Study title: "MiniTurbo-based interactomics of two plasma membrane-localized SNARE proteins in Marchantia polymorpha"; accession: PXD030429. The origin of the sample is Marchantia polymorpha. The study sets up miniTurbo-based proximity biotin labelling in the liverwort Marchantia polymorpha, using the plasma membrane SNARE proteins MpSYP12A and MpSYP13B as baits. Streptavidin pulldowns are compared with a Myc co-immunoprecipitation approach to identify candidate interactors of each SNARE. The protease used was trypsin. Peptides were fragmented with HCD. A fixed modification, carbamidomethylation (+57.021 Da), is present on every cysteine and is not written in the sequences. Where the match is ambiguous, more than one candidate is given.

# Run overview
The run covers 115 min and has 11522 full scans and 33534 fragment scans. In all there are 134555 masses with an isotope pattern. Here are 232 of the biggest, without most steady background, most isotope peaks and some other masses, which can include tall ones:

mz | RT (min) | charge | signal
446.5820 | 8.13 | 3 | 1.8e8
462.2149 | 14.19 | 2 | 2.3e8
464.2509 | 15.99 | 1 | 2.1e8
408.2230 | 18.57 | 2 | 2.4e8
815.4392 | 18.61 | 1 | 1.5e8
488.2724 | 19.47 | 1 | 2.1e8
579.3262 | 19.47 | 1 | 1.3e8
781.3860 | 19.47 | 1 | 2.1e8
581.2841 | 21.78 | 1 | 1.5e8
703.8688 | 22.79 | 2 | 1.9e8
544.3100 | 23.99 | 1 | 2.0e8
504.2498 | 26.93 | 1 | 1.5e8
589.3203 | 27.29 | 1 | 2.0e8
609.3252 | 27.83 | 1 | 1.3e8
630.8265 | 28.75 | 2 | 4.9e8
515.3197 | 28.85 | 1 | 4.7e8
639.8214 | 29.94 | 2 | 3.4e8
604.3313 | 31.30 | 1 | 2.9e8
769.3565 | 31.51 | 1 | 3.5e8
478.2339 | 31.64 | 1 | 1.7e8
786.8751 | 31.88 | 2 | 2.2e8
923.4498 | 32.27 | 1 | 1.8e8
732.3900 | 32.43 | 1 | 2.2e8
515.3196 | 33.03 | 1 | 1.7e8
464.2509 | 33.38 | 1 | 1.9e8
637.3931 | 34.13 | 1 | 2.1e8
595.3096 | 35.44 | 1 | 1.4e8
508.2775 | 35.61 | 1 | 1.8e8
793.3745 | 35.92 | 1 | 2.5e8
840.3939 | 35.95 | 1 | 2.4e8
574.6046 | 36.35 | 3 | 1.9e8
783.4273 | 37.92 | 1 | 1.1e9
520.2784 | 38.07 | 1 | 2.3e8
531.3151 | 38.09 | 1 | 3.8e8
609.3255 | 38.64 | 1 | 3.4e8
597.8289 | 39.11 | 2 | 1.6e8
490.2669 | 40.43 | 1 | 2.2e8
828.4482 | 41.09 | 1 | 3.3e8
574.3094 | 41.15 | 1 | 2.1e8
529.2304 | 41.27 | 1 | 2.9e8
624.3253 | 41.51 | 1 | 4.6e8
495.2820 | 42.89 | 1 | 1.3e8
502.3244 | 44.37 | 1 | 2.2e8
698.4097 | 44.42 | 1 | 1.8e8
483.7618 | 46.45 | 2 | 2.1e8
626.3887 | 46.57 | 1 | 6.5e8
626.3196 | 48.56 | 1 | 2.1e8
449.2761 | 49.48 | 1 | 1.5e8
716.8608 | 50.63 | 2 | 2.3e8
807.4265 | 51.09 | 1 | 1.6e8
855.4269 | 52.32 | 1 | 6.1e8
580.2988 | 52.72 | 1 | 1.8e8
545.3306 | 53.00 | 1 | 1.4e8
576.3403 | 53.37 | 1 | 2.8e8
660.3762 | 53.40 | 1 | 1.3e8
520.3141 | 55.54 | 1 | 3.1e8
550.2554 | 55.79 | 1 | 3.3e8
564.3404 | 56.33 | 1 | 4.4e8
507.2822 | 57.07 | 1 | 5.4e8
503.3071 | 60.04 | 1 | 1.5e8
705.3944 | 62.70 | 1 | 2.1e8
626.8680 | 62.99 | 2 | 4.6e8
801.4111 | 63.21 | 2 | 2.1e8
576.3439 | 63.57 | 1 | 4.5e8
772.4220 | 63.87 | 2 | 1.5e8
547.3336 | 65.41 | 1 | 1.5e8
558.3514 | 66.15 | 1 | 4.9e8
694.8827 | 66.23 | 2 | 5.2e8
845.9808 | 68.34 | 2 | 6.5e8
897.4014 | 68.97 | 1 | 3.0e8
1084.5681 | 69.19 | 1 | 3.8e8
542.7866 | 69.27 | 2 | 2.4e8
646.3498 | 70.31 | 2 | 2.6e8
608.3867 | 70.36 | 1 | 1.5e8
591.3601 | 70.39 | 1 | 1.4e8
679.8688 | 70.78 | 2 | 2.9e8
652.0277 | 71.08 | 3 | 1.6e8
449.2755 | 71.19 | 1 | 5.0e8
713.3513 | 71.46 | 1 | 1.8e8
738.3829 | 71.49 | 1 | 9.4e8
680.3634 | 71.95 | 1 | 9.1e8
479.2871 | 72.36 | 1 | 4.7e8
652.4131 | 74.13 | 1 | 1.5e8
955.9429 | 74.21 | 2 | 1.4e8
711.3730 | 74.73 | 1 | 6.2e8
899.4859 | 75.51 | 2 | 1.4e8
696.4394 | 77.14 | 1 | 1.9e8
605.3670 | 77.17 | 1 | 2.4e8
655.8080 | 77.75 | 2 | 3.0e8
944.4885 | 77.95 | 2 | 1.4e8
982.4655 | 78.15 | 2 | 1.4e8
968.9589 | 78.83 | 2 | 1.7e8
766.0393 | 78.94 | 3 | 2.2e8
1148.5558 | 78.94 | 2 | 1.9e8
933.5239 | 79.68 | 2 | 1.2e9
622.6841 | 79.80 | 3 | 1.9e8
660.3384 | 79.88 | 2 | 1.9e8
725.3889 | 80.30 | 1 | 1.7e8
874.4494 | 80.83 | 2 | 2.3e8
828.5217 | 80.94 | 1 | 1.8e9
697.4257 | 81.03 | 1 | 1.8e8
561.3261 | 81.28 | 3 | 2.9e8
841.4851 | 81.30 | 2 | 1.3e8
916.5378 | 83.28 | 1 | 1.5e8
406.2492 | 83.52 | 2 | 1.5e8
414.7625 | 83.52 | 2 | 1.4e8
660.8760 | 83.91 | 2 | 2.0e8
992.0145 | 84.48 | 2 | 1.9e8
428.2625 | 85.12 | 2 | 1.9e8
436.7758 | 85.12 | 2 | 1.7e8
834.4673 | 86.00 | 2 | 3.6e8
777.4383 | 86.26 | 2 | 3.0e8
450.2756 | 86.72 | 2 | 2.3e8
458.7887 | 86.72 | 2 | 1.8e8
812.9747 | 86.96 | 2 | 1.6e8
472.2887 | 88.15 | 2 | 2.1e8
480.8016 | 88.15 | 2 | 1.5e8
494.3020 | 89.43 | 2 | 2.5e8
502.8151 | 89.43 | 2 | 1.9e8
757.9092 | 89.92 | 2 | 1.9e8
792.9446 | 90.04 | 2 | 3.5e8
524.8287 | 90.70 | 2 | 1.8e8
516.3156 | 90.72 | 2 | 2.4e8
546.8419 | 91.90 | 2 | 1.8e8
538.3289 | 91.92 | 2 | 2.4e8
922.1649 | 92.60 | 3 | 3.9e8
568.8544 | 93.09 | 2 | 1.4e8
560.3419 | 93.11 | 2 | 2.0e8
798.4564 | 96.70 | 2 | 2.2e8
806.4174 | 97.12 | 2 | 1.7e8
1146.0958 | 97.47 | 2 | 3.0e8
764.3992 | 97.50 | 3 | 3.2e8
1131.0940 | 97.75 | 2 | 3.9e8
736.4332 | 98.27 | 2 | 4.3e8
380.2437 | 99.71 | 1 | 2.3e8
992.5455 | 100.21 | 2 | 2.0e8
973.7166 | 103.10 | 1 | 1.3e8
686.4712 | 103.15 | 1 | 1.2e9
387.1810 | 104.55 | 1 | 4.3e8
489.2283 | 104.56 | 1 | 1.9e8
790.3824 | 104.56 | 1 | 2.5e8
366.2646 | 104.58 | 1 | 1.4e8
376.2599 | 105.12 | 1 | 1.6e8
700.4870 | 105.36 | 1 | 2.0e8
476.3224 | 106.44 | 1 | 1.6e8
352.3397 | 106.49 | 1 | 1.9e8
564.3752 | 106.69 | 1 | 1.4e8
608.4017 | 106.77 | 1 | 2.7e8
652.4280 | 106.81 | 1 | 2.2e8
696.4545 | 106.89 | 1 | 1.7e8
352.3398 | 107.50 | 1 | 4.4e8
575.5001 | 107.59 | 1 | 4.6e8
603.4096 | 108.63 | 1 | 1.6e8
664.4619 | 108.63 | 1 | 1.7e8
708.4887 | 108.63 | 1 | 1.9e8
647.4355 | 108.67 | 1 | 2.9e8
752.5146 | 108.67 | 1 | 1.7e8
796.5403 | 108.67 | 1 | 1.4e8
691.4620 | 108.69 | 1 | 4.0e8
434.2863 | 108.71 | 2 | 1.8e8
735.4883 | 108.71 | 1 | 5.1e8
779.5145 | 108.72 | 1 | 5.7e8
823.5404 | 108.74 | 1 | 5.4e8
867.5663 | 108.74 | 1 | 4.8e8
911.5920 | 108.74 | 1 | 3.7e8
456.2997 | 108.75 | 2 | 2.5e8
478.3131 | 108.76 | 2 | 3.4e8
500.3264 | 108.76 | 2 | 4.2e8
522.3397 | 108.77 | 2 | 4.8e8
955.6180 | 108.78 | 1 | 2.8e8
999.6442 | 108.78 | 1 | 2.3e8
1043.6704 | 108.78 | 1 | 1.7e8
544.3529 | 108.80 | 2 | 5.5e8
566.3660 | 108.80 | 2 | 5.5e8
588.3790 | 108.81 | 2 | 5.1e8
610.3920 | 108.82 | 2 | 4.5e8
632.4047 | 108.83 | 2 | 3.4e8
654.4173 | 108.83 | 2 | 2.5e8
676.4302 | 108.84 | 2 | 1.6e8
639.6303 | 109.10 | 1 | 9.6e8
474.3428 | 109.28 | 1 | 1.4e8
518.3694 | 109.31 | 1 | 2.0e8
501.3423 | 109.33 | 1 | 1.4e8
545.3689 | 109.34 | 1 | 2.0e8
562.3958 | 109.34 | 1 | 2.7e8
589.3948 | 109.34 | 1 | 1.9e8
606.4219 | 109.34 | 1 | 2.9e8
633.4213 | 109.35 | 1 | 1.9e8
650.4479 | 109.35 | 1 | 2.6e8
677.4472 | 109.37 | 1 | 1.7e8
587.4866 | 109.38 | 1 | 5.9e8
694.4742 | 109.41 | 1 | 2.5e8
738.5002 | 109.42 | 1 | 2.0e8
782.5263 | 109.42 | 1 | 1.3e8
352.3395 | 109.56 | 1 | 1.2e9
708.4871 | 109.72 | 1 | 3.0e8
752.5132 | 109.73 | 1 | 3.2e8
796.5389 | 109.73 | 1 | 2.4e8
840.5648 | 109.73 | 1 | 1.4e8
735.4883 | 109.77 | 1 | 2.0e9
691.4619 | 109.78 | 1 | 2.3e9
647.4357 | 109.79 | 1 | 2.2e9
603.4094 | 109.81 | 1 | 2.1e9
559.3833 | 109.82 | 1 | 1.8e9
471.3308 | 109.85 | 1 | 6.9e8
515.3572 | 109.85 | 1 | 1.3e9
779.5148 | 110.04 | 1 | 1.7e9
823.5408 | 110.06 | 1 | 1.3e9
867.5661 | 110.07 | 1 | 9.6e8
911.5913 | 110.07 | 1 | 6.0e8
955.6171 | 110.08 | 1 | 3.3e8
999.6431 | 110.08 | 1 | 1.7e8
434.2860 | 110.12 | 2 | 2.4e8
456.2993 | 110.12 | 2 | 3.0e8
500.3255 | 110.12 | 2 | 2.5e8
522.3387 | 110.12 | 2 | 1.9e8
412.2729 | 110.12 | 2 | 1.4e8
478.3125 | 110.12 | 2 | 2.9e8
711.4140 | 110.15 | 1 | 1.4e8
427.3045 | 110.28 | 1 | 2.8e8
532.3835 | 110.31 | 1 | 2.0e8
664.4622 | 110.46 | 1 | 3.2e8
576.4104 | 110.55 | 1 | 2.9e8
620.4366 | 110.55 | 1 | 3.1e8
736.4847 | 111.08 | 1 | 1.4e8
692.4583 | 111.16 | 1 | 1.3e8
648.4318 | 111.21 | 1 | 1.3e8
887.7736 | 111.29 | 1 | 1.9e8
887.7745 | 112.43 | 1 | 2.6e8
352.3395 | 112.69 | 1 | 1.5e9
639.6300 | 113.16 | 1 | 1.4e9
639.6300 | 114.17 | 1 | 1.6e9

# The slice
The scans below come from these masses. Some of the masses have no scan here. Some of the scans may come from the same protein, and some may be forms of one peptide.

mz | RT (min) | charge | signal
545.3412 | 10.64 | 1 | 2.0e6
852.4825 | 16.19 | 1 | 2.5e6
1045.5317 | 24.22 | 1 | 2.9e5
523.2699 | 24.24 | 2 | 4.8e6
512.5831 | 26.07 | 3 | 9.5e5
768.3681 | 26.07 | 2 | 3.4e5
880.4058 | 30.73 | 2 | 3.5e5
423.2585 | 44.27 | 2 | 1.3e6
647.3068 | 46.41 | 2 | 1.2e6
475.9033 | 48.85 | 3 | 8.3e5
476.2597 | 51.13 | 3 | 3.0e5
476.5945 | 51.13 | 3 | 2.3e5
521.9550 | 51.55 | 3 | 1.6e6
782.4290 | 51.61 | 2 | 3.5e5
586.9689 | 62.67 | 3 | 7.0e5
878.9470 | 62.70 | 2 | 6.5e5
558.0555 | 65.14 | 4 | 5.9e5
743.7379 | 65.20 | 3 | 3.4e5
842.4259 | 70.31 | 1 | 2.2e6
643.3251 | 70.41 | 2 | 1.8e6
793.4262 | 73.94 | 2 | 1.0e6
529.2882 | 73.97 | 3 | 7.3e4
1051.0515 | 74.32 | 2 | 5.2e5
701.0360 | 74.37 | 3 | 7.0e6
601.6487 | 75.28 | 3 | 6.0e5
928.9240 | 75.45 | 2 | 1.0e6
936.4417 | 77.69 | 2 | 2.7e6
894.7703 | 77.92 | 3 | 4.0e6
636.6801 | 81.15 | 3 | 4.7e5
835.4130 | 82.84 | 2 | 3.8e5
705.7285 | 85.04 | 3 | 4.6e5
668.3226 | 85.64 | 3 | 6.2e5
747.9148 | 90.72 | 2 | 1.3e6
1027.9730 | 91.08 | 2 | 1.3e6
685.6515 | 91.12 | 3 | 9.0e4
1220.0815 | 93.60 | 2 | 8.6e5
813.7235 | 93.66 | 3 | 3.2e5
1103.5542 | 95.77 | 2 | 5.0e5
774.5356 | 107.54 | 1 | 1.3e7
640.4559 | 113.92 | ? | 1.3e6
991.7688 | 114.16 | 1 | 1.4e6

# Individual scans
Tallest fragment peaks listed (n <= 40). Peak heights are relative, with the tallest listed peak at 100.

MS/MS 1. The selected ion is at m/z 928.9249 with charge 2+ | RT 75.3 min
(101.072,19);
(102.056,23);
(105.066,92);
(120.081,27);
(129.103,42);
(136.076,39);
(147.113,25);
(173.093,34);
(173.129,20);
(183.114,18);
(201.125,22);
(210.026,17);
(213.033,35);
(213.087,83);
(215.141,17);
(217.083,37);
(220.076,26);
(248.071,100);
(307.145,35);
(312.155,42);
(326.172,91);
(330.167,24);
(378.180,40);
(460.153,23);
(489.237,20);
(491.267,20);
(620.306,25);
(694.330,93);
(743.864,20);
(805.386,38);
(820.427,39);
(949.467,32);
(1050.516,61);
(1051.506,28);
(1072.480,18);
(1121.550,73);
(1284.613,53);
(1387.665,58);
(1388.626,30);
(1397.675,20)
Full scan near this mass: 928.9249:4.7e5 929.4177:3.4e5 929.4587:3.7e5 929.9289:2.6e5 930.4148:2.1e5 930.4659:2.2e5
Match: SCPDLYATESIELACK, 99%
Protein: Aspergillus nuclease S1 (Mp_4g07150, A0AAF6B7B6)
Explained peaks: 147.113 y(1), 307.145 y(2), 378.180 y(3), 491.267 y(4), 620.306 y(5), 820.427 y(7), 949.467 y(8), 1050.516 y(9), 1121.550 y(10), 1284.613 y(11), 805.386 y(14)^2, 248.071 b(2), 460.153 b(4), 129.103 y(1)-18, 220.076 a(2), 173.093 internal AT, 173.129 internal SI-28, 183.114 internal SI-18, 201.125 internal SI, 213.087 internal PD, 217.083 internal ES, 312.155 internal ESI-18, 326.172 internal PDL, 330.167 internal ESI, 489.237 internal PDLY, 102.056 Imm-E, 136.076 Imm-Y

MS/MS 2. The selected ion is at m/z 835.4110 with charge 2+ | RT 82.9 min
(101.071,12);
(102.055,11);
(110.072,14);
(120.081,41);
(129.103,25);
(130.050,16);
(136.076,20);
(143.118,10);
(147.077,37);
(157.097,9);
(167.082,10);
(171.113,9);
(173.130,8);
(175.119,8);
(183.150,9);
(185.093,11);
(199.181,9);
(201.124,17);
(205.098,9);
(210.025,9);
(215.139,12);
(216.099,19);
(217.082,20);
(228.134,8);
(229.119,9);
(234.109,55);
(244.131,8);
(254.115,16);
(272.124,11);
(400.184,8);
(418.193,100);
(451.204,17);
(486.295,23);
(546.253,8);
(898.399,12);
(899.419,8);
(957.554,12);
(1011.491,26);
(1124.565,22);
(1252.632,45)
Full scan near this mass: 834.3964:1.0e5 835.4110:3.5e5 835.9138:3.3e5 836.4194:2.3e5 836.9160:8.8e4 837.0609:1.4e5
Match: FGEADLQHILQPSSQ, 99%
Protein: Uncharacterized protein (Mp_5g05300, A0AAF6BF65)
Explained peaks: 147.077 y(1), 234.109 y(2), 418.193 y(4), 546.253 y(5), 205.098 b(2), 898.399 b(8), 1011.491 b(9), 1124.565 b(10), 1252.632 b(11), 130.050 y(1)-17, 216.099 y(2)-18, 217.082 y(2)-17, 400.184 y(4)-18, 157.097 internal PS-28, 167.082 internal PS-18, 185.093 internal PS, 201.124 internal DL-28, 229.119 internal DL, 254.115 internal PSS-18, 272.124 internal PSS, 101.071 Imm-Q, 102.055 Imm-E, 110.072 Imm-H, 120.081 Imm-F

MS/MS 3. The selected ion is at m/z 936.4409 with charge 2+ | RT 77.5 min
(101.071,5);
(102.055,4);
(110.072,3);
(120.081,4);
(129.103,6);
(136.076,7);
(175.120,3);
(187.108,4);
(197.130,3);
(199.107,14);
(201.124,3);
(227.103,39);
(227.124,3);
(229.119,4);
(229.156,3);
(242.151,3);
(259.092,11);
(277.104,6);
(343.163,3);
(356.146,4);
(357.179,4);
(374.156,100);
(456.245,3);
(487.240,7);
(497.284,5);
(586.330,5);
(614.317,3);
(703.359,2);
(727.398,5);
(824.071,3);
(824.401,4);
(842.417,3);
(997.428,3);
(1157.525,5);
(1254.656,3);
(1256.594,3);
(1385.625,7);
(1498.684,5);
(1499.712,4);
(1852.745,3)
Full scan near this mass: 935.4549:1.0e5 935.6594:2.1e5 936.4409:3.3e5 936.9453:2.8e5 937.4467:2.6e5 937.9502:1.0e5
Match: DLQKEIDEGEVEIPEE, 99%
Protein: Anaphase-promoting complex subunit 5 (AXG93_3960s1470, A0A176VKF9)
Explained peaks: 277.104 y(2), 374.156 y(3), 487.240 y(4), 229.119 b(2), 357.179 b(3), 614.317 b(5), 727.398 b(6), 842.417 b(7), 1157.525 b(10), 1256.594 b(11), 1385.625 b(12), 259.092 y(2)-18, 356.146 y(3)-18, 1498.684 y(13)-17, 824.401 b(7)-18, 201.124 a(2), 199.107 internal PE-28, 227.103 internal PE, 242.151 internal LQ, 101.071 Imm-Q, 102.055 Imm-E

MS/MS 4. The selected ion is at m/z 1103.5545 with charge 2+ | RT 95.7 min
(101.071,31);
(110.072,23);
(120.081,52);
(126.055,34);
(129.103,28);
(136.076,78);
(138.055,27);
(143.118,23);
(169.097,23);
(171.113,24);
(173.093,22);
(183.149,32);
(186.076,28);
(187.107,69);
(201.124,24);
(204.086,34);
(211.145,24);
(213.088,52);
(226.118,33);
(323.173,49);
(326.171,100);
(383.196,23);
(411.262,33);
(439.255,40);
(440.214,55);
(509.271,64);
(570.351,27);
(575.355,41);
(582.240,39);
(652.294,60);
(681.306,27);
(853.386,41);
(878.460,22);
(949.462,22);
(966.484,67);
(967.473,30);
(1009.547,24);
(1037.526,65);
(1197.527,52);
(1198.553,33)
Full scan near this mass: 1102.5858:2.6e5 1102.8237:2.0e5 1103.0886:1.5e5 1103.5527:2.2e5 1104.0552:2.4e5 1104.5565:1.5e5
Match: GHSNWVTAIACPLDNPDLIL, 90%
Protein: Uncharacterized protein (AXG93_3096s1080, A0A176W725)
Explained peaks: 570.351 y(5), 1009.547 y(9), 582.240 b(5), 681.306 b(6), 853.386 b(8), 966.484 b(9), 1037.526 b(10), 1197.527 b(11), 949.462 b(9)-17, 326.171 internal PLD, 439.255 internal PDLI, 440.214 internal PLDN, 652.294 internal PLDNPD, 110.072 Imm-H

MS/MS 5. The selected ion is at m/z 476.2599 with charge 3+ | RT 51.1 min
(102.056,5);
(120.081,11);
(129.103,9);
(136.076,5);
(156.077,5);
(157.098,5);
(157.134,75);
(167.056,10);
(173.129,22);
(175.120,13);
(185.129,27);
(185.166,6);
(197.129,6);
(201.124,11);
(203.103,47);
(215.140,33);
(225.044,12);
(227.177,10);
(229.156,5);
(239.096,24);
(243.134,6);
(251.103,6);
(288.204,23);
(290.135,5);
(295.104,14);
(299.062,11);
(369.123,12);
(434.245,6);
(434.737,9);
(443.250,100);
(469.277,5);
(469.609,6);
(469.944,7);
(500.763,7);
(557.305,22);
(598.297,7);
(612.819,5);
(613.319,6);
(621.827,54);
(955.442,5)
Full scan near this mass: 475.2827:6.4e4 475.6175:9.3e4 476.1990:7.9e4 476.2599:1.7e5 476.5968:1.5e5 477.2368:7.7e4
Match: ALEIDPTNREIR, 99%
Protein: peptidylprolyl isomerase (AXG93_2490s1560, A0A176W7I9)
Explained peaks: 175.120 y(1), 288.204 y(2), 443.250 y(7)^2, 500.763 y(8)^2, 557.305 y(9)^2, 621.827 y(10)^2, 185.129 b(2), 434.245 y(7)-18^2, 434.737 y(7)-17^2, 612.819 y(10)-18^2, 613.319 y(10)-17^2, 157.134 a(2), 215.140 internal LE-28, 243.134 internal LE, 598.297 internal PTNRE, 102.056 Imm-E

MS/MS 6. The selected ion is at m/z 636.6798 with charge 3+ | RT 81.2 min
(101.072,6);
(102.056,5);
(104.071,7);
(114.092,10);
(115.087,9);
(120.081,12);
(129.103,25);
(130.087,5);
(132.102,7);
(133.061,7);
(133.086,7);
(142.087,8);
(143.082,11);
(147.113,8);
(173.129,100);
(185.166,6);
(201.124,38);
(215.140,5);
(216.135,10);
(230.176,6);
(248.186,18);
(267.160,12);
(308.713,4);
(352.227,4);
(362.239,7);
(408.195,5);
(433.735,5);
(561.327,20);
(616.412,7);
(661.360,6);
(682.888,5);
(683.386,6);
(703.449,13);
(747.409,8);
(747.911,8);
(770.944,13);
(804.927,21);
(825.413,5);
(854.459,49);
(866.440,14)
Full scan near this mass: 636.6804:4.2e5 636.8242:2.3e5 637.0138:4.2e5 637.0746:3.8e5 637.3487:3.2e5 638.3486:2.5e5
Match: SIVDELRPDFQFVSKK, 90%
Protein: Uncharacterized protein (AXG93_3096s1080, A0A176W725)
Explained peaks: 147.113 y(1), 362.239 y(3), 682.888 y(11)^2, 747.409 y(12)^2, 804.927 y(13)^2, 854.459 y(14)^2, 201.124 b(2), 129.103 y(1)-18, 130.087 y(1)-17, 173.129 a(2), 216.135 internal SK, 101.072 Imm-Q, 102.056 Imm-E, 120.081 Imm-F, 683.386 y(11)^2 iso1, 747.911 y(12)^2 iso1

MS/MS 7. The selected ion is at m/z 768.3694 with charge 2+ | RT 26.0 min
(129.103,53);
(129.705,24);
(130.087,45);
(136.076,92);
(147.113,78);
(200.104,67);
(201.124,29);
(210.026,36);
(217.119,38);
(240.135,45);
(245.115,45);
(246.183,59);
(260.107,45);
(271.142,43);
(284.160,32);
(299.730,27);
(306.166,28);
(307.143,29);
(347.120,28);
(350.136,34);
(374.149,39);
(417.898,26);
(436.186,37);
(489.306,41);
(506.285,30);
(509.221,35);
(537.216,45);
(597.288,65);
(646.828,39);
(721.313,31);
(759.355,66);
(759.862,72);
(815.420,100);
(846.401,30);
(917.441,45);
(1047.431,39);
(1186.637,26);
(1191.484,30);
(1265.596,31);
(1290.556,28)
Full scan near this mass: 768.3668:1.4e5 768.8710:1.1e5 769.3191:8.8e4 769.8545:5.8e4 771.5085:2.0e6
Match: AGDGYEKPNDGSVVK, 90%
Protein: peptidylprolyl isomerase (AXG93_2490s1560, A0A176W7I9)
Explained peaks: 147.113 y(1), 246.183 y(2), 489.306 y(5), 815.420 y(8), 646.828 y(12)^2, 721.313 b(7), 1047.431 b(10), 1191.484 b(12), 1290.556 b(13), 129.103 y(1)-18, 130.087 y(1)-17, 759.355 precursor-18^2, 759.862 precursor-17^2, 350.136 internal GYE, 136.076 Imm-Y

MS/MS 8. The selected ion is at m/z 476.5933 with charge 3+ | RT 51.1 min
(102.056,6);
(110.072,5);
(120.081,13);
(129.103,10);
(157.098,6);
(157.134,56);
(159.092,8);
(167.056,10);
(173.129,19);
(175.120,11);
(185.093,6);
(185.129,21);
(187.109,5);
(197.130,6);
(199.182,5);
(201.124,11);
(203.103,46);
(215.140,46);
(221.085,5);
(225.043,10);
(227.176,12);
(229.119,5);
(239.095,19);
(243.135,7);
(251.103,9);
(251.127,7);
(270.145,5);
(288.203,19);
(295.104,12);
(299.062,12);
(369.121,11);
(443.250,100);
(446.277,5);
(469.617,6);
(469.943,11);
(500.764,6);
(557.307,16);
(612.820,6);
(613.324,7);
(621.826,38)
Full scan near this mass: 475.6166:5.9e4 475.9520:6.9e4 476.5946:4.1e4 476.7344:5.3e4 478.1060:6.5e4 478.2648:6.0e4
Match: ALEIDPTNREIR picked at isotope +1, 99%
Protein: peptidylprolyl isomerase (AXG93_2490s1560, A0A176W7I9)
Explained peaks: 175.120 y(1), 288.203 y(2), 443.250 y(7)^2, 500.764 y(8)^2, 557.307 y(9)^2, 621.826 y(10)^2, 185.129 b(2), 612.820 y(10)-18^2, 157.134 a(2), 201.124 internal ID-28, 215.140 internal LE-28, 229.119 internal ID, 243.135 internal LE, 102.056 Imm-E, 613.324 y(10)-18^2 iso1

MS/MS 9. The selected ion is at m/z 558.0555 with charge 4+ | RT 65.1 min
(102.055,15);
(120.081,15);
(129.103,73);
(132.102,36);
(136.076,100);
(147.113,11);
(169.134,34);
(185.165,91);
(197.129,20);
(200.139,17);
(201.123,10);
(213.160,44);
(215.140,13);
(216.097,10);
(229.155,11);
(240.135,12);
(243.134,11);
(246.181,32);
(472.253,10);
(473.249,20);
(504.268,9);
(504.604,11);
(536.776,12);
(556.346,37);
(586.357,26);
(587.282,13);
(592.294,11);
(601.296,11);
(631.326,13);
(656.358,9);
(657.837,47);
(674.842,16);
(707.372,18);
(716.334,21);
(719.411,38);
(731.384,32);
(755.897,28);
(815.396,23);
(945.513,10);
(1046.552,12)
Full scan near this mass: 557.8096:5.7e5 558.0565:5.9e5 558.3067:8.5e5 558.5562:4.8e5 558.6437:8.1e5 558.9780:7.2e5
Match: KQISVYPVLEEKVENPNSR, 90%
Protein: Large ribosomal subunit protein bL27c (Mp_5g06170, A0AAF6BFH2)
Explained peaks: 473.249 y(4), 716.334 y(6), 815.396 y(7), 472.253 y(8)^2, 536.776 y(9)^2, 601.296 y(10)^2, 657.837 y(11)^2, 707.372 y(12)^2, 755.897 y(13)^2, 504.268 y(13)^3, 556.346 b(5), 719.411 b(6), 592.294 y(10)-18^2, 240.135 b(2)-17, 120.081 b(2)-18^2, 169.134 internal PV-28, 185.165 internal VL-28, 197.129 internal PV, 201.123 internal IS, 213.160 internal VL, 215.140 internal LE-28, 243.134 internal LE, 102.055 Imm-E, 136.076 Imm-Y, 504.604 y(13)^3 iso1

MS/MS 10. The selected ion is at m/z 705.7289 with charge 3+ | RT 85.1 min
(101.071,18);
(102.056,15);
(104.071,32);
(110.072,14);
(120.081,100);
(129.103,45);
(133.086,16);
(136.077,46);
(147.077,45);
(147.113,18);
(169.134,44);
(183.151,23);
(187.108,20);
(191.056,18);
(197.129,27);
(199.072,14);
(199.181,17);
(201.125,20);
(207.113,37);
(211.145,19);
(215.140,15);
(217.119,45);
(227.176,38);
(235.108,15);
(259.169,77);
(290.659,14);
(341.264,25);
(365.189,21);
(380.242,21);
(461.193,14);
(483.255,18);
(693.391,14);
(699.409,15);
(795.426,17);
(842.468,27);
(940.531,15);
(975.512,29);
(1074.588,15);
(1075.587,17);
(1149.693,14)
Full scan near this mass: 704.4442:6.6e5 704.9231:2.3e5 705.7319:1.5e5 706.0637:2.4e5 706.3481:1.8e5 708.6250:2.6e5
Match: FSPVTANPLIVSGGWDKVVK picked at isotope +1, 90%
Protein: Uncharacterized protein (AXG93_3096s1080, A0A176W725)
Explained peaks: 147.113 y(1), 975.512 y(9), 1074.588 y(10), 699.409 y(13)^2, 842.468 y(16)^2, 940.531 y(18)^2, 235.108 b(2), 129.103 y(1)-18, 207.113 a(2), 483.255 internal PVTAN, 120.081 Imm-F, 1075.587 y(10) iso1

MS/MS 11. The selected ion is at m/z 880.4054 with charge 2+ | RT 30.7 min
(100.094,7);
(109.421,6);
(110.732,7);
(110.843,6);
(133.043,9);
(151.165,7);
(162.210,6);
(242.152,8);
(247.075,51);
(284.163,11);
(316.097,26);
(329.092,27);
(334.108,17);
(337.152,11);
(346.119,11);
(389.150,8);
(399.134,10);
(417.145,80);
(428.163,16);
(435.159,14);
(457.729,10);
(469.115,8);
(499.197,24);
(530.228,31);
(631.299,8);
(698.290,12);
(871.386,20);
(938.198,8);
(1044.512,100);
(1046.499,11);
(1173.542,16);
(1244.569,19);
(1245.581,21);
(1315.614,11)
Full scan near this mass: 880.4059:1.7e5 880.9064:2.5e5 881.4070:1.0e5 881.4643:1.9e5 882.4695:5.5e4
Match: QGCVAAEPANGASAETAR, 90%
Protein: alpha,alpha-trehalose-phosphate synthase (UDP-forming) (MARPO_0128s0020, A0A2R6W8M4)
Explained peaks: 1044.512 y(11), 1173.542 y(12), 1244.569 y(13), 1315.614 y(14), 346.119 b(3), 329.092 b(3)-17, 428.163 b(4)-17, 499.197 b(5)-17, 698.290 b(7)-18, 871.386 precursor-18^2, 133.043 Imm-C(cam), 1245.581 y(13) iso1

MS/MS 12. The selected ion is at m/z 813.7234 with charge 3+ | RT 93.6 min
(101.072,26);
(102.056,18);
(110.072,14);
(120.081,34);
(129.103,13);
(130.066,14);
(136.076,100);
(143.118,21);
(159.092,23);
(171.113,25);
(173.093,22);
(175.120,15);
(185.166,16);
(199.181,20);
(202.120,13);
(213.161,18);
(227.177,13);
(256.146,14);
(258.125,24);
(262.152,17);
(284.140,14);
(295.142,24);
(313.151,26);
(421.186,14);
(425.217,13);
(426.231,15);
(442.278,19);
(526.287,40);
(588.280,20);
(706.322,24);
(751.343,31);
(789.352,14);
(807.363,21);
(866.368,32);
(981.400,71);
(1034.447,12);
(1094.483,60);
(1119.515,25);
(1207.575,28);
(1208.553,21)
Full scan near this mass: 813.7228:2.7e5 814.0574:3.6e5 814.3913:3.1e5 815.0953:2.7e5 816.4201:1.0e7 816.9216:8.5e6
Match: WAYADVTPSQILLDDYYYSR, 99%
Protein: Aspergillus nuclease S1 (Mp_4g07150, A0AAF6B7B6)
Explained peaks: 175.120 y(1), 262.152 y(2), 425.217 y(3), 588.280 y(4), 751.343 y(5), 866.368 y(6), 981.400 y(7), 1094.483 y(8), 1207.575 y(9), 258.125 b(2), 421.186 b(3), 706.322 b(6), 807.363 b(7), 1119.515 b(10), 789.352 b(7)-18, 199.181 internal IL-28, 227.177 internal IL, 295.142 internal PSQ-18, 313.151 internal PSQ, 101.072 Imm-Q, 136.076 Imm-Y, 159.092 Imm-W

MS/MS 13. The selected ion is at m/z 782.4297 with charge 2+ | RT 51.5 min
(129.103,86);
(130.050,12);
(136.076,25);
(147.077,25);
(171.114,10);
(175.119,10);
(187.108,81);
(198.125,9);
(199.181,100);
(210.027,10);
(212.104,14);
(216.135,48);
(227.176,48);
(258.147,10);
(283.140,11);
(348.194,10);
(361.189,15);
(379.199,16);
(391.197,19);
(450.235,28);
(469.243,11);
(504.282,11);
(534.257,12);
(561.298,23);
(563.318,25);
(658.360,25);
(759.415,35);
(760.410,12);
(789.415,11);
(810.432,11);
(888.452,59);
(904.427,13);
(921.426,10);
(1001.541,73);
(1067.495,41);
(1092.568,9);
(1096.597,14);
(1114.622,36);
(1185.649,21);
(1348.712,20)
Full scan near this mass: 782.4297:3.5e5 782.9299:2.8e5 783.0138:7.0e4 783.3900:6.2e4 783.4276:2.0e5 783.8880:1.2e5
Match: SKYAIIETGGQQLR, 99%
Protein: Large ribosomal subunit protein bL21c (rpl21, P06387)
Explained peaks: 175.119 y(1), 658.360 y(6), 759.415 y(7), 888.452 y(8), 1001.541 y(9), 1114.622 y(10), 1185.649 y(11), 1348.712 y(12), 216.135 b(2), 379.199 b(3), 450.235 b(4), 563.318 b(5), 1096.597 y(10)-18, 198.125 b(2)-18, 361.189 b(3)-18, 199.181 internal II-28, 227.176 internal II, 348.194 internal YAI, 136.076 Imm-Y

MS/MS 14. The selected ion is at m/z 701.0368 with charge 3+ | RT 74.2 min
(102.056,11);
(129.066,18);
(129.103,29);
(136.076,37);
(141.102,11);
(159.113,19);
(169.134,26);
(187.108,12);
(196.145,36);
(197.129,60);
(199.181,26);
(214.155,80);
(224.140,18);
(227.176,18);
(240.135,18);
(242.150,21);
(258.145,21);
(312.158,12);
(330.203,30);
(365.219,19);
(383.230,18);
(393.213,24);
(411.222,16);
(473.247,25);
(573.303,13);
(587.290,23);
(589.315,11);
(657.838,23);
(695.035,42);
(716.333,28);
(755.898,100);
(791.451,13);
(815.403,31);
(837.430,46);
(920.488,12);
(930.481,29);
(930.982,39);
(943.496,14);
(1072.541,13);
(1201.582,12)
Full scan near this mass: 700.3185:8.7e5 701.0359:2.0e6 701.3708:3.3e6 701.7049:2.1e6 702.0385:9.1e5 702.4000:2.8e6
Relative to scan 9, this peptide measures about 128.10 Da lighter. Recurring here: scan 9's y(4), y(6), y(7), y(11)^2 and y(13)^2.
Match: QISVYPVLEEKVENPNSR, 99%
Protein: Large ribosomal subunit protein bL27c (Mp_5g06170, A0AAF6BFH2)
Explained peaks: 473.247 y(4), 587.290 y(5), 716.333 y(6), 815.403 y(7), 943.496 y(8), 1072.541 y(9), 1201.582 y(10), 657.838 y(11)^2, 755.898 y(13)^2, 837.430 y(14)^2, 930.481 y(16)^2, 242.150 b(2), 920.488 b(16)^2, 224.140 b(2)-18, 312.158 b(3)-17, 411.222 b(4)-17, 573.303 b(5)-18, 214.155 a(2), 695.035 precursor-18^3, 159.113 internal SV-28, 169.134 internal PV-28, 187.108 internal SV, 197.129 internal PV, 240.135 internal EK-18, 258.145 internal EK, 102.056 Imm-E, 136.076 Imm-Y, 930.982 y(16)^2 iso1

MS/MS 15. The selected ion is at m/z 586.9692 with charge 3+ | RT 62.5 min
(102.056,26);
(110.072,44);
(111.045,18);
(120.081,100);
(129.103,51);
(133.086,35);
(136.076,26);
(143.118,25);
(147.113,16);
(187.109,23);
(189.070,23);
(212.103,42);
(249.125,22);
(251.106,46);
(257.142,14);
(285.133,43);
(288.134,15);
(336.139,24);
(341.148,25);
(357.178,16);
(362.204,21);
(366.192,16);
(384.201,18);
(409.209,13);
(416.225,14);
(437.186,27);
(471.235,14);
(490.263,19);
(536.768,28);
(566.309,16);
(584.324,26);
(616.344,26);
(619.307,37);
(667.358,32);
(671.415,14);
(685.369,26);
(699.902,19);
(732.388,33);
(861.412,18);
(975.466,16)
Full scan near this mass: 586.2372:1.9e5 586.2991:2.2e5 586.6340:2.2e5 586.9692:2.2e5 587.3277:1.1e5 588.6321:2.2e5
Match: HFVSLTPNELEQNTK picked at isotope +2, 99%
Protein: Large ribosomal subunit protein bL21c (rpl21, P06387)
Explained peaks: 147.113 y(1), 362.204 y(3), 490.263 y(4), 619.307 y(5), 732.388 y(6), 975.466 y(8), 536.768 y(9)^2, 285.133 b(2), 384.201 b(3), 471.235 b(4), 584.324 b(5), 685.369 b(6), 129.103 y(1)-18, 366.192 b(3)-18, 566.309 b(5)-18, 667.358 b(6)-18, 257.142 a(2), 187.109 internal VS, 212.103 internal PN, 341.148 internal PNE, 357.178 internal NEL, 102.056 Imm-E, 110.072 Imm-H, 120.081 Imm-F

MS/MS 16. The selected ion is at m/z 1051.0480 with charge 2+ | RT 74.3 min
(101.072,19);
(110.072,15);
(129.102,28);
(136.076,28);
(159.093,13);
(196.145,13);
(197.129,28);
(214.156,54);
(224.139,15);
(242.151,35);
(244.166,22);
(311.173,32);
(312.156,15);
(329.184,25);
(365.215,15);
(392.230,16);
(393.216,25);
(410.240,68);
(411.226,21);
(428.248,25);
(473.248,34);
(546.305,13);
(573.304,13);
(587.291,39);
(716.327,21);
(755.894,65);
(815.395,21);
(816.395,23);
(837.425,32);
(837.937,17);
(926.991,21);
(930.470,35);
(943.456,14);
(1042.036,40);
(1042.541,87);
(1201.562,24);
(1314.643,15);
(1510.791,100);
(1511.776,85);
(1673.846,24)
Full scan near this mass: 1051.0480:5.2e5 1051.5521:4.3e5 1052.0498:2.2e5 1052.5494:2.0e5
The same neutral mass as scan 14, in a different charge state and at about the same time. Recurring here: scan 14's y(4), y(5), y(6), y(7), y(10), y(13)^2, y(14)^2 and y(16)^2.
Match: QISVYPVLEEKVENPNSR, 99%
Protein: Large ribosomal subunit protein bL27c (Mp_5g06170, A0AAF6BFH2)
Explained peaks: 473.248 y(4), 587.291 y(5), 716.327 y(6), 815.395 y(7), 1201.562 y(10), 1314.643 y(11), 1510.791 y(13), 755.894 y(13)^2, 1673.846 y(14), 837.425 y(14)^2, 930.470 y(16)^2, 242.151 b(2), 329.184 b(3), 428.248 b(4), 224.139 b(2)-18, 311.173 b(3)-18, 312.156 b(3)-17, 410.240 b(4)-18, 411.226 b(4)-17, 573.304 b(5)-18, 101.072 a(1), 214.156 a(2), 1042.036 precursor-18^2, 1042.541 precursor-17^2, 197.129 internal PV, 136.076 Imm-Y

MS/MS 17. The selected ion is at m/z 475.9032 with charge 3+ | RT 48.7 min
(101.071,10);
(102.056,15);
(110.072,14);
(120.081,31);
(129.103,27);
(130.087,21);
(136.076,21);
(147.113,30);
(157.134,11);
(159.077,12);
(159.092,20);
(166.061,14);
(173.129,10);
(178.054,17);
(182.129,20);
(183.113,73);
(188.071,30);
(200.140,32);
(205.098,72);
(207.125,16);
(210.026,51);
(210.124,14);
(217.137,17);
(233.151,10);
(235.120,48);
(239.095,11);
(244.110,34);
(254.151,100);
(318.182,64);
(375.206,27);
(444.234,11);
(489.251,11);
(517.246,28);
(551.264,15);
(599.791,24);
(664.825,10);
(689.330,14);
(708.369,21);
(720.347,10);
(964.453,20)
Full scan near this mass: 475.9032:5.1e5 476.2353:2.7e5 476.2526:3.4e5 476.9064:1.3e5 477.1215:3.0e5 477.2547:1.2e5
Match: QVPHFQAENPMK, 99%
Protein: Uncharacterized protein (AXG93_593s1300, A0A176WRR7)
Explained peaks: 147.113 y(1), 375.206 y(3), 489.251 y(4), 689.330 y(6), 964.453 y(8), 551.264 y(9)^2, 599.791 y(10)^2, 129.103 y(1)-18, 130.087 y(1)-17, 210.124 b(2)-18, 444.234 b(4)-18, 720.347 b(6)-17, 517.246 b(9)-18^2, 101.071 a(1), 200.140 a(2), 102.056 Imm-E, 110.072 Imm-H, 120.081 Imm-F

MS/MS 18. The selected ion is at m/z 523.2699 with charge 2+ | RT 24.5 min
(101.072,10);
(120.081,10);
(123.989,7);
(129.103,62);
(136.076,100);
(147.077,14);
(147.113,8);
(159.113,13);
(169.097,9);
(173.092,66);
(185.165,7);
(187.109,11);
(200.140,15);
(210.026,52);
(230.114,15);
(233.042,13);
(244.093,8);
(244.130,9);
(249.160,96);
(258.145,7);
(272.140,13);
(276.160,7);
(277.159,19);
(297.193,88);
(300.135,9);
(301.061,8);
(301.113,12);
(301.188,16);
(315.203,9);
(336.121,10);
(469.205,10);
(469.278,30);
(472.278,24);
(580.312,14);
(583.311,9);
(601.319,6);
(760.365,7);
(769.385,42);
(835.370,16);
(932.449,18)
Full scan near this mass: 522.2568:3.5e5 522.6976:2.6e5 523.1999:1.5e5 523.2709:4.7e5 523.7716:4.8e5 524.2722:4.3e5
Match: IYGDQPAKPG, 99%
Protein: Large ribosomal subunit protein bL27c (Mp_5g06170, A0AAF6BFH2)
Explained peaks: 173.092 y(2), 301.188 y(3), 469.278 y(5), 769.385 y(8), 932.449 y(9), 580.312 y(6)-17, 249.160 a(2), 169.097 internal PA, 200.140 internal AK, 244.093 internal DQ, 297.193 internal PAK, 301.113 internal GDQ, 336.121 internal YGD, 101.072 Imm-Q, 136.076 Imm-Y

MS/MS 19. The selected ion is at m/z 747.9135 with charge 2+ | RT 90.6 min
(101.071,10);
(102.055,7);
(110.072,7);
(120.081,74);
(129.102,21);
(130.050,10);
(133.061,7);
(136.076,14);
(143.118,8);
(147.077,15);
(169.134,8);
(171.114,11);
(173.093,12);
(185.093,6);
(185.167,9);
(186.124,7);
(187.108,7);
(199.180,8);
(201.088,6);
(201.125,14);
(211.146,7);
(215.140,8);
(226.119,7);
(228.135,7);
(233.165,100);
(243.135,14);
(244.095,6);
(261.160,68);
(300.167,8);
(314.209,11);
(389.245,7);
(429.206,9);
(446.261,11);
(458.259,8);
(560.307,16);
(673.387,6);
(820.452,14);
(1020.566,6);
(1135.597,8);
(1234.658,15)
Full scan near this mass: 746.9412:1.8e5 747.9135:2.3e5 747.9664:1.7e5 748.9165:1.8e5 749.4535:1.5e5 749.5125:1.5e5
Match: FIVDSIFLNGKEI, 99%
Protein: Large ribosomal subunit protein bL21c (rpl21, P06387)
Explained peaks: 389.245 y(3), 446.261 y(4), 560.307 y(5), 673.387 y(6), 820.452 y(7), 1020.566 y(9), 1135.597 y(10), 1234.658 y(11), 261.160 b(2), 243.135 y(2)-18, 233.165 a(2), 186.124 internal GK, 201.125 internal SI, 228.135 internal LN, 300.167 internal NGK, 429.206 internal NGKE, 102.055 Imm-E, 120.081 Imm-F

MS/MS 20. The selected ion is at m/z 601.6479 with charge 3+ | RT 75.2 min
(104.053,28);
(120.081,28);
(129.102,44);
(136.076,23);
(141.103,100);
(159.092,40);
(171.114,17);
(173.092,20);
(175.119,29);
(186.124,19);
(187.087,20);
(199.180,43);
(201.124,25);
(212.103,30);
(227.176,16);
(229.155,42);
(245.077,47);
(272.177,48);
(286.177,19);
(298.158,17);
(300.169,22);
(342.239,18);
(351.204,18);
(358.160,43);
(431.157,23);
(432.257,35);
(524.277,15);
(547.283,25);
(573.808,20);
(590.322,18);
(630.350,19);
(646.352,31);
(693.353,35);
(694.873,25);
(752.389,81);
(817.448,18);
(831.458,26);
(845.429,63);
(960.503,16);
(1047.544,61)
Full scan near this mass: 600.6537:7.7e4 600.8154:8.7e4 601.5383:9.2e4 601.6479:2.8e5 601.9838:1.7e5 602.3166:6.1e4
Match: IWDELVSEGKVDSGLR, 99%
Protein: Uncharacterized protein (AXG93_593s1300, A0A176WRR7)
Explained peaks: 175.119 y(1), 432.257 y(4), 547.283 y(5), 646.352 y(6), 831.458 y(8), 960.503 y(9), 1047.544 y(10), 524.277 y(10)^2, 573.808 y(11)^2, 630.350 y(12)^2, 694.873 y(13)^2, 752.389 y(14)^2, 845.429 y(15)^2, 300.169 b(2), 272.177 a(2), 171.114 internal GL, 186.124 internal GK, 245.077 internal DE, 358.160 internal DEL, 431.157 internal WDE, 159.092 Imm-W

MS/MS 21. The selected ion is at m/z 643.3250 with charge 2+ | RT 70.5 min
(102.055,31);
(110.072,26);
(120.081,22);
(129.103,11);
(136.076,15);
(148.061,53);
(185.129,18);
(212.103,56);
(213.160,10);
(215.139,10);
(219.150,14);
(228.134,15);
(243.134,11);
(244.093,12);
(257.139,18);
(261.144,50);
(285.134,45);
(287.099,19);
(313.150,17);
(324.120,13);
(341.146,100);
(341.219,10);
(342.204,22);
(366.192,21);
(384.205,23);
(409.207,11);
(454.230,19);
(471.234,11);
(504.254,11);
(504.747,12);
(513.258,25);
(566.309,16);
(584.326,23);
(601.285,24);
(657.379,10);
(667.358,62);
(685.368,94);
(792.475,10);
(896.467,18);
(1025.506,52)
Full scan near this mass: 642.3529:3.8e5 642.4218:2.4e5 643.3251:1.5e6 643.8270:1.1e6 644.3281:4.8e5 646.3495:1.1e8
Match: HFVSLTPNELE, 99%
Protein: Large ribosomal subunit protein bL21c (rpl21, P06387)
Explained peaks: 148.061 y(1), 261.144 y(2), 601.285 y(5), 285.134 b(2), 384.205 b(3), 471.234 b(4), 584.326 b(5), 685.368 b(6), 896.467 b(8), 1025.506 b(9), 513.258 b(9)^2, 243.134 y(2)-18, 366.192 b(3)-18, 566.309 b(5)-18, 667.358 b(6)-18, 504.254 b(9)-18^2, 504.747 b(9)-17^2, 257.139 a(2), 212.103 internal PN, 215.139 internal LT, 244.093 internal NE, 313.150 internal TPN, 341.146 internal PNE, 454.230 internal PNEL, 102.055 Imm-E, 110.072 Imm-H, 120.081 Imm-F

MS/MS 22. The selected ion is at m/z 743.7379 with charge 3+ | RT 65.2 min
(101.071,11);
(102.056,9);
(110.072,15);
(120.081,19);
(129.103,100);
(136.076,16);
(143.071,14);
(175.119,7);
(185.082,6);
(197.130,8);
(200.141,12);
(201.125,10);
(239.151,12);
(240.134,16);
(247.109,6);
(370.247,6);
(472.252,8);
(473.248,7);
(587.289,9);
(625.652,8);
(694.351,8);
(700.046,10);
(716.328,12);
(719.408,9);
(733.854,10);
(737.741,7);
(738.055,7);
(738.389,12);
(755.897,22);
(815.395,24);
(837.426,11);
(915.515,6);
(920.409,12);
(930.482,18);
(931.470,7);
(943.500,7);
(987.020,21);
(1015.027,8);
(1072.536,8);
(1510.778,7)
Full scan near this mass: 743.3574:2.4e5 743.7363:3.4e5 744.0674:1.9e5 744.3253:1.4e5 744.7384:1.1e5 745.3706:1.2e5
The same neutral mass as scan 9, at another charge and at about the same time. Shared peaks include that scan's b(6), y(4), y(6), y(7), y(8)^2 and y(13)^2.
Match: KQISVYPVLEEKVENPNSR, 99%
Protein: Large ribosomal subunit protein bL27c (Mp_5g06170, A0AAF6BFH2)
Explained peaks: 175.119 y(1), 473.248 y(4), 587.289 y(5), 716.328 y(6), 815.395 y(7), 943.500 y(8), 472.252 y(8)^2, 1072.536 y(9), 1510.778 y(13), 755.897 y(13)^2, 837.426 y(14)^2, 930.482 y(16)^2, 987.020 y(17)^2, 370.247 b(3), 719.408 b(6), 915.515 b(8), 239.151 b(2)-18, 240.134 b(2)-17, 737.741 precursor-18^3, 738.055 precursor-17^3, 197.130 internal PV, 201.125 internal IS, 101.071 Imm-Q, 102.056 Imm-E, 136.076 Imm-Y, 738.389 precursor-17^3 iso1

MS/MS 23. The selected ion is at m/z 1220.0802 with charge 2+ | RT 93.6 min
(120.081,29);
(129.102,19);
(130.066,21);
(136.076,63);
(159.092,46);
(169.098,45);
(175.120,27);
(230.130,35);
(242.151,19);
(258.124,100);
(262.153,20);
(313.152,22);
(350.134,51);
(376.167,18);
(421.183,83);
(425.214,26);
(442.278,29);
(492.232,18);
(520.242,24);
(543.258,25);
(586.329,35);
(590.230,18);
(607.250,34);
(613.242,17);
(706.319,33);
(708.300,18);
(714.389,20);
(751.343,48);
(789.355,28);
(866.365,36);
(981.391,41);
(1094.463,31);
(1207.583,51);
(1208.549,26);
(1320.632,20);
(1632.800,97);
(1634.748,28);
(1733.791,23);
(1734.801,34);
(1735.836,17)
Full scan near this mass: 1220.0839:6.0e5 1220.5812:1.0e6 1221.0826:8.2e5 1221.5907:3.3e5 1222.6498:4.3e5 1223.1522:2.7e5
The same neutral mass as scan 12, at another charge and at about the same time. The peaks in common include that scan's y(1), y(2), y(3), y(5), y(6), y(7), y(8) and y(9).
Match: WAYADVTPSQILLDDYYYSR, 99%
Protein: Aspergillus nuclease S1 (Mp_4g07150, A0AAF6B7B6)
Explained peaks: 175.120 y(1), 262.153 y(2), 425.214 y(3), 751.343 y(5), 866.365 y(6), 981.391 y(7), 1094.463 y(8), 1207.583 y(9), 1320.632 y(10), 1632.800 y(13), 258.124 b(2), 421.183 b(3), 492.232 b(4), 607.250 b(5), 706.319 b(6), 789.355 b(7)-18, 230.130 a(2), 242.151 internal QI, 313.152 internal PSQ, 350.134 internal YAD, 136.076 Imm-Y, 159.092 Imm-W

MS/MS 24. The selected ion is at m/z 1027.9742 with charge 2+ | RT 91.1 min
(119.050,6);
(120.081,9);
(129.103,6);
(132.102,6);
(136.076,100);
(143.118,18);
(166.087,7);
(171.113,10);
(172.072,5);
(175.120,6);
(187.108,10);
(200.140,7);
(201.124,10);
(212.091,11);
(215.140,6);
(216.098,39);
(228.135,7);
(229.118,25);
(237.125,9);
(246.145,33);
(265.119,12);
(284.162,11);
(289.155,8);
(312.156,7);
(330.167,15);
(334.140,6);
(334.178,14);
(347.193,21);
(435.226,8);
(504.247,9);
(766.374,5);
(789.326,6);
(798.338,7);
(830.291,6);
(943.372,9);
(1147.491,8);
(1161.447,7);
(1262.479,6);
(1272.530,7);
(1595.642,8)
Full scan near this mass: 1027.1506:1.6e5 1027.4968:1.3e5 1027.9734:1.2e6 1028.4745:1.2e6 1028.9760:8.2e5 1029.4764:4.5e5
Match: GLYTSMLEDHFGEDITNL, 99%
Protein: Uncharacterized protein (AXG93_593s1300, A0A176WRR7)
Explained peaks: 132.102 y(1), 246.145 y(2), 347.193 y(3), 171.113 b(2), 334.178 b(3), 435.226 b(4), 766.374 b(7), 1147.491 b(10), 1595.642 b(14), 798.338 b(14)^2, 228.135 y(2)-18, 229.118 y(2)-17, 330.167 y(3)-17, 1272.530 y(11)-17, 504.247 b(5)-18, 789.326 b(14)-18^2, 143.118 a(2), 215.140 internal IT, 216.098 internal TN, 237.125 internal YT-28, 265.119 internal YT, 334.140 internal FGE, 120.081 Imm-F, 136.076 Imm-Y

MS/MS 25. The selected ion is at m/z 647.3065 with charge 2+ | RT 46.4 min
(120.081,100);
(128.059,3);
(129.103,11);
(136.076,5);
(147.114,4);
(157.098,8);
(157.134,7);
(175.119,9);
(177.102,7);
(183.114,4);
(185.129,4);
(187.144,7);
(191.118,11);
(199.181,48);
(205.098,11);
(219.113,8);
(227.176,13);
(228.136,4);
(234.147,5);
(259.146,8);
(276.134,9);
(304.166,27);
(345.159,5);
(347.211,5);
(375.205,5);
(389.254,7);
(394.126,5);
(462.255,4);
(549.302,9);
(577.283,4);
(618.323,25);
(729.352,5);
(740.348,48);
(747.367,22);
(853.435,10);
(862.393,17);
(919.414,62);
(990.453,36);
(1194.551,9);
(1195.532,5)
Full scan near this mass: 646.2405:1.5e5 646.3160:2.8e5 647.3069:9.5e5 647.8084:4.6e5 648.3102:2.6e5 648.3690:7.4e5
Match: VGFAGDEGGDTIR, 99%
Protein: Aspergillus nuclease S1 (Mp_4g07150, A0AAF6B7B6)
Explained peaks: 175.119 y(1), 389.254 y(3), 618.323 y(6), 747.367 y(7), 862.393 y(8), 919.414 y(9), 990.453 y(10), 1194.551 y(12), 157.098 b(2), 304.166 b(3), 375.205 b(4), 729.352 y(7)-18, 129.103 a(2), 347.211 a(4), 177.102 internal GF-28, 191.118 internal FA-28, 205.098 internal GF, 219.113 internal FA, 276.134 internal GFA, 120.081 Imm-F

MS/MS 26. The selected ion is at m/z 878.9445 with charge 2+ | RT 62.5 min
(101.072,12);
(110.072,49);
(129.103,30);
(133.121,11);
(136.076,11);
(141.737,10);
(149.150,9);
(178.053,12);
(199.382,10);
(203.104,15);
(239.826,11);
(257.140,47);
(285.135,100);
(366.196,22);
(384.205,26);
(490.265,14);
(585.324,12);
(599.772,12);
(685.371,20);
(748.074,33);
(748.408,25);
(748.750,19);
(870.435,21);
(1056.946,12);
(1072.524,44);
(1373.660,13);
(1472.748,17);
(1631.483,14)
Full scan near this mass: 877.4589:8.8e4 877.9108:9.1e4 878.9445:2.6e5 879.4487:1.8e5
Against scan 21, this peptide measures about 471.24 Da heavier. The peaks in common include scan 21's b(2), b(3) and b(6). Shifted by that mass: scan 21's y(5) to 1072.524 (y(9) here).
Match: HFVSLTPNELEQNTK, 90%
Protein: Large ribosomal subunit protein bL21c (rpl21, P06387)
Explained peaks: 490.265 y(4), 1072.524 y(9), 1472.748 y(13), 285.135 b(2), 384.205 b(3), 685.371 b(6), 129.103 y(1)-18, 366.196 b(3)-18, 257.140 a(2), 870.435 precursor-17^2, 101.072 Imm-Q, 110.072 Imm-H

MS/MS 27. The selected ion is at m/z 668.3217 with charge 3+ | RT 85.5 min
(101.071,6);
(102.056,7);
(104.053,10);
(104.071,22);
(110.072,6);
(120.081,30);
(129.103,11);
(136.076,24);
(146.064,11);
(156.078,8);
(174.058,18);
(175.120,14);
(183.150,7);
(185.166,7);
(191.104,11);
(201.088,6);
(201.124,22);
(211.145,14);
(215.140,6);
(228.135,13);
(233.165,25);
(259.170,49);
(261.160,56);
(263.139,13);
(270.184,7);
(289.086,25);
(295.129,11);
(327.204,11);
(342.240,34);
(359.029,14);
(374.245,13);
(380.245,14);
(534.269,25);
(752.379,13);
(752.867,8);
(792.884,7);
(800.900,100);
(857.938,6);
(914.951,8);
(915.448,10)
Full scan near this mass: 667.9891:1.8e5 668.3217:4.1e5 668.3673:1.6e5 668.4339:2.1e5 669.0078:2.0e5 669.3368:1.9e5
Match: not identified

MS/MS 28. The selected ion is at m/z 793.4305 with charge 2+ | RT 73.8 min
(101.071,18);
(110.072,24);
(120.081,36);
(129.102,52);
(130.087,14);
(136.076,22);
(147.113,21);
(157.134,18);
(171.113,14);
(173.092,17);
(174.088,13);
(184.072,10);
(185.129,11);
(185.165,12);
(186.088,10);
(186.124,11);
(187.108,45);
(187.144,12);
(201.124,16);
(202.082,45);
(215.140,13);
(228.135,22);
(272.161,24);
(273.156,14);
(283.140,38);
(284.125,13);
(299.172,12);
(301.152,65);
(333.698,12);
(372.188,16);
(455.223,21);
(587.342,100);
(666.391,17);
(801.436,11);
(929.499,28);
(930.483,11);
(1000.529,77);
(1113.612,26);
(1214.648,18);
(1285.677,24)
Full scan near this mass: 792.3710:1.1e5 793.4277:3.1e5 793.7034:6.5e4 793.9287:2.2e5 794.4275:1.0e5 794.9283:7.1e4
Match: NSVATIAENVPETLK, 90%
Protein: Uncharacterized protein (AXG93_593s1300, A0A176WRR7)
Explained peaks: 147.113 y(1), 587.342 y(5), 929.499 y(8), 1000.529 y(9), 1113.612 y(10), 1214.648 y(11), 1285.677 y(12), 202.082 b(2), 301.152 b(3), 372.188 b(4), 129.102 y(1)-18, 130.087 y(1)-17, 184.072 b(2)-18, 283.140 b(3)-18, 284.125 b(3)-17, 455.223 b(5)-18, 174.088 a(2), 273.156 a(3), 157.134 internal IA-28, 171.113 internal VA, 173.092 internal AT, 185.129 internal IA, 187.108 internal SV, 187.144 internal TI-28, 215.140 internal TI, 272.161 internal VAT

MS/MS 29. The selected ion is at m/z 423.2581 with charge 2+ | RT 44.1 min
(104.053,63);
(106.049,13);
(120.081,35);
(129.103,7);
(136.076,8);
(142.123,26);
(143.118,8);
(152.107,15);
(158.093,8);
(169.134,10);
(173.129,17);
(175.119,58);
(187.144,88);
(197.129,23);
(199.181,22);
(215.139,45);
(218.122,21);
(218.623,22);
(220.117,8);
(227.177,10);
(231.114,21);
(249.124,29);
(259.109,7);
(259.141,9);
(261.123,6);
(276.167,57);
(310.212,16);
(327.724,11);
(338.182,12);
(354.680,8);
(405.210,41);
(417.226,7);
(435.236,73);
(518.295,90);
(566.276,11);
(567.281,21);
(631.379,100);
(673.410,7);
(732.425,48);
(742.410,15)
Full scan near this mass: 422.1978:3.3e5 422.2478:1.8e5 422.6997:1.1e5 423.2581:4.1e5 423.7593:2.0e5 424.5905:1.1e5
Match: LTIIETR, 99%
Protein: Aspergillus nuclease S1 (Mp_4g07150, A0AAF6B7B6)
Explained peaks: 175.119 y(1), 276.167 y(2), 405.210 y(3), 518.295 y(4), 631.379 y(5), 732.425 y(6), 215.139 b(2), 158.093 y(1)-17, 259.141 y(2)-17, 197.129 b(2)-18, 310.212 b(3)-18, 187.144 a(2), 199.181 internal II-28, 227.177 internal II

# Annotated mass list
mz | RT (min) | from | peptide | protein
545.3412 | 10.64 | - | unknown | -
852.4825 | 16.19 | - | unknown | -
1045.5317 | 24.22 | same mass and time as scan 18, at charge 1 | IYGDQPAKPG | Large ribosomal subunit protein bL27c (A0AAF6BFH2)
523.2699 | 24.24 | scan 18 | IYGDQPAKPG | Large ribosomal subunit protein bL27c (A0AAF6BFH2)
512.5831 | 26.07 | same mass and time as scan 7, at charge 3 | AGDGYEKPNDGSVVK | peptidylprolyl isomerase (A0A176W7I9)
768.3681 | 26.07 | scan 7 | AGDGYEKPNDGSVVK | peptidylprolyl isomerase (A0A176W7I9)
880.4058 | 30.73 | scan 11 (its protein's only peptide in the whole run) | QGCVAAEPANGASAETAR | alpha,alpha-trehalose-phosphate synthase (UDP-forming) (A0A2R6W8M4) (rests on one peptide)
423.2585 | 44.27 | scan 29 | LTIIETR | Aspergillus nuclease S1 (A0AAF6B7B6)
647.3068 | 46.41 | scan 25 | VGFAGDEGGDTIR | Aspergillus nuclease S1 (A0AAF6B7B6)
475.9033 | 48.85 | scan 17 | QVPHFQAENPMK | Uncharacterized protein (A0A176WRR7)
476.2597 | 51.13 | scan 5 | ALEIDPTNREIR | peptidylprolyl isomerase (A0A176W7I9)
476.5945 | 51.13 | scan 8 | ALEIDPTNREIR picked at isotope +1 | peptidylprolyl isomerase (A0A176W7I9)
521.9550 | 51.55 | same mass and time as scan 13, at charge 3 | SKYAIIETGGQQLR | rpl21
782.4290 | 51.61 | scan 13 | SKYAIIETGGQQLR | rpl21
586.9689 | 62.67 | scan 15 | HFVSLTPNELEQNTK picked at isotope +2 | rpl21
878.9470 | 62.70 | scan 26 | HFVSLTPNELEQNTK | rpl21
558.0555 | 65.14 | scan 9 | KQISVYPVLEEKVENPNSR | Large ribosomal subunit protein bL27c (A0AAF6BFH2)
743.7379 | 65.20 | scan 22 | KQISVYPVLEEKVENPNSR | Large ribosomal subunit protein bL27c (A0AAF6BFH2)
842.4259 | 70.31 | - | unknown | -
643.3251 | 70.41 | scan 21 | HFVSLTPNELE | rpl21
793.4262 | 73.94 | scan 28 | NSVATIAENVPETLK | Uncharacterized protein (A0A176WRR7)
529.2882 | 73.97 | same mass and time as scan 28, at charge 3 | NSVATIAENVPETLK | Uncharacterized protein (A0A176WRR7)
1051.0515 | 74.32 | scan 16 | QISVYPVLEEKVENPNSR | Large ribosomal subunit protein bL27c (A0AAF6BFH2)
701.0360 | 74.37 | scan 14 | QISVYPVLEEKVENPNSR | Large ribosomal subunit protein bL27c (A0AAF6BFH2)
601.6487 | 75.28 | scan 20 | IWDELVSEGKVDSGLR | Uncharacterized protein (A0A176WRR7)
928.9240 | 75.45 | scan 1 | SCPDLYATESIELACK | Aspergillus nuclease S1 (A0AAF6B7B6)
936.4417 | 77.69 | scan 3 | DLQKEIDEGEVEIPEE | Anaphase-promoting complex subunit 5 (A0A176VKF9)
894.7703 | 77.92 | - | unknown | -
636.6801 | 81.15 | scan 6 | SIVDELRPDFQFVSKK | Uncharacterized protein (A0A176W725)
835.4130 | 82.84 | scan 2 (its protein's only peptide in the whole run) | FGEADLQHILQPSSQ | Uncharacterized protein (A0AAF6BF65) (rests on one peptide)
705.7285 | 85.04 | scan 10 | FSPVTANPLIVSGGWDKVVK picked at isotope +1 | Uncharacterized protein (A0A176W725)
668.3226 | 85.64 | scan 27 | unknown | -
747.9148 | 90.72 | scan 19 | FIVDSIFLNGKEI | rpl21
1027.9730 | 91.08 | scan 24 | GLYTSMLEDHFGEDITNL | Uncharacterized protein (A0A176WRR7)
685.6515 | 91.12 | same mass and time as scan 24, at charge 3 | GLYTSMLEDHFGEDITNL | Uncharacterized protein (A0A176WRR7)
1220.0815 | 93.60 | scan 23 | WAYADVTPSQILLDDYYYSR | Aspergillus nuclease S1 (A0AAF6B7B6)
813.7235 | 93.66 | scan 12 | WAYADVTPSQILLDDYYYSR | Aspergillus nuclease S1 (A0AAF6B7B6)
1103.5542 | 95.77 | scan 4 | GHSNWVTAIACPLDNPDLIL | Uncharacterized protein (A0A176W725)
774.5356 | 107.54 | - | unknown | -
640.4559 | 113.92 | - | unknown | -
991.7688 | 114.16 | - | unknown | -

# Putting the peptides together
- Scans 1, 12, 23, 25 and 29: 4 peptides of Aspergillus nuclease S1 (Mp_4g07150, A0AAF6B7B6). These scans cover residues 161-173 and 247-289 of its 372 residues.
- Scans 4, 6 and 10: 3 peptides of Uncharacterized protein (AXG93_3096s1080, A0A176W725). These scans cover residues 13-32, 157-176 and 266-281 of its 316 residues.
- Scans 5, 7 and 8: 2 peptides of peptidylprolyl isomerase (AXG93_2490s1560, A0A176W7I9). These scans cover residues 287-301 and 515-526 of its 579 residues.
- Scans 9, 14, 16, 18 and 22: 3 peptides of Large ribosomal subunit protein bL27c (Mp_5g06170, A0AAF6BFH2). These scans cover residues 80-89 and 132-150 of its 206 residues.
- Scans 13, 15, 19, 21 and 26: 4 peptides of Large ribosomal subunit protein bL21c (rpl21, P06387). These scans cover residues 2-15, 26-40 and 104-116 of its 116 residues.
- Scans 17, 20, 24 and 28: 4 peptides of Uncharacterized protein (AXG93_593s1300, A0A176WRR7). These scans cover residues 36-47, 154-168, 283-298 and 356-373 of its 409 residues.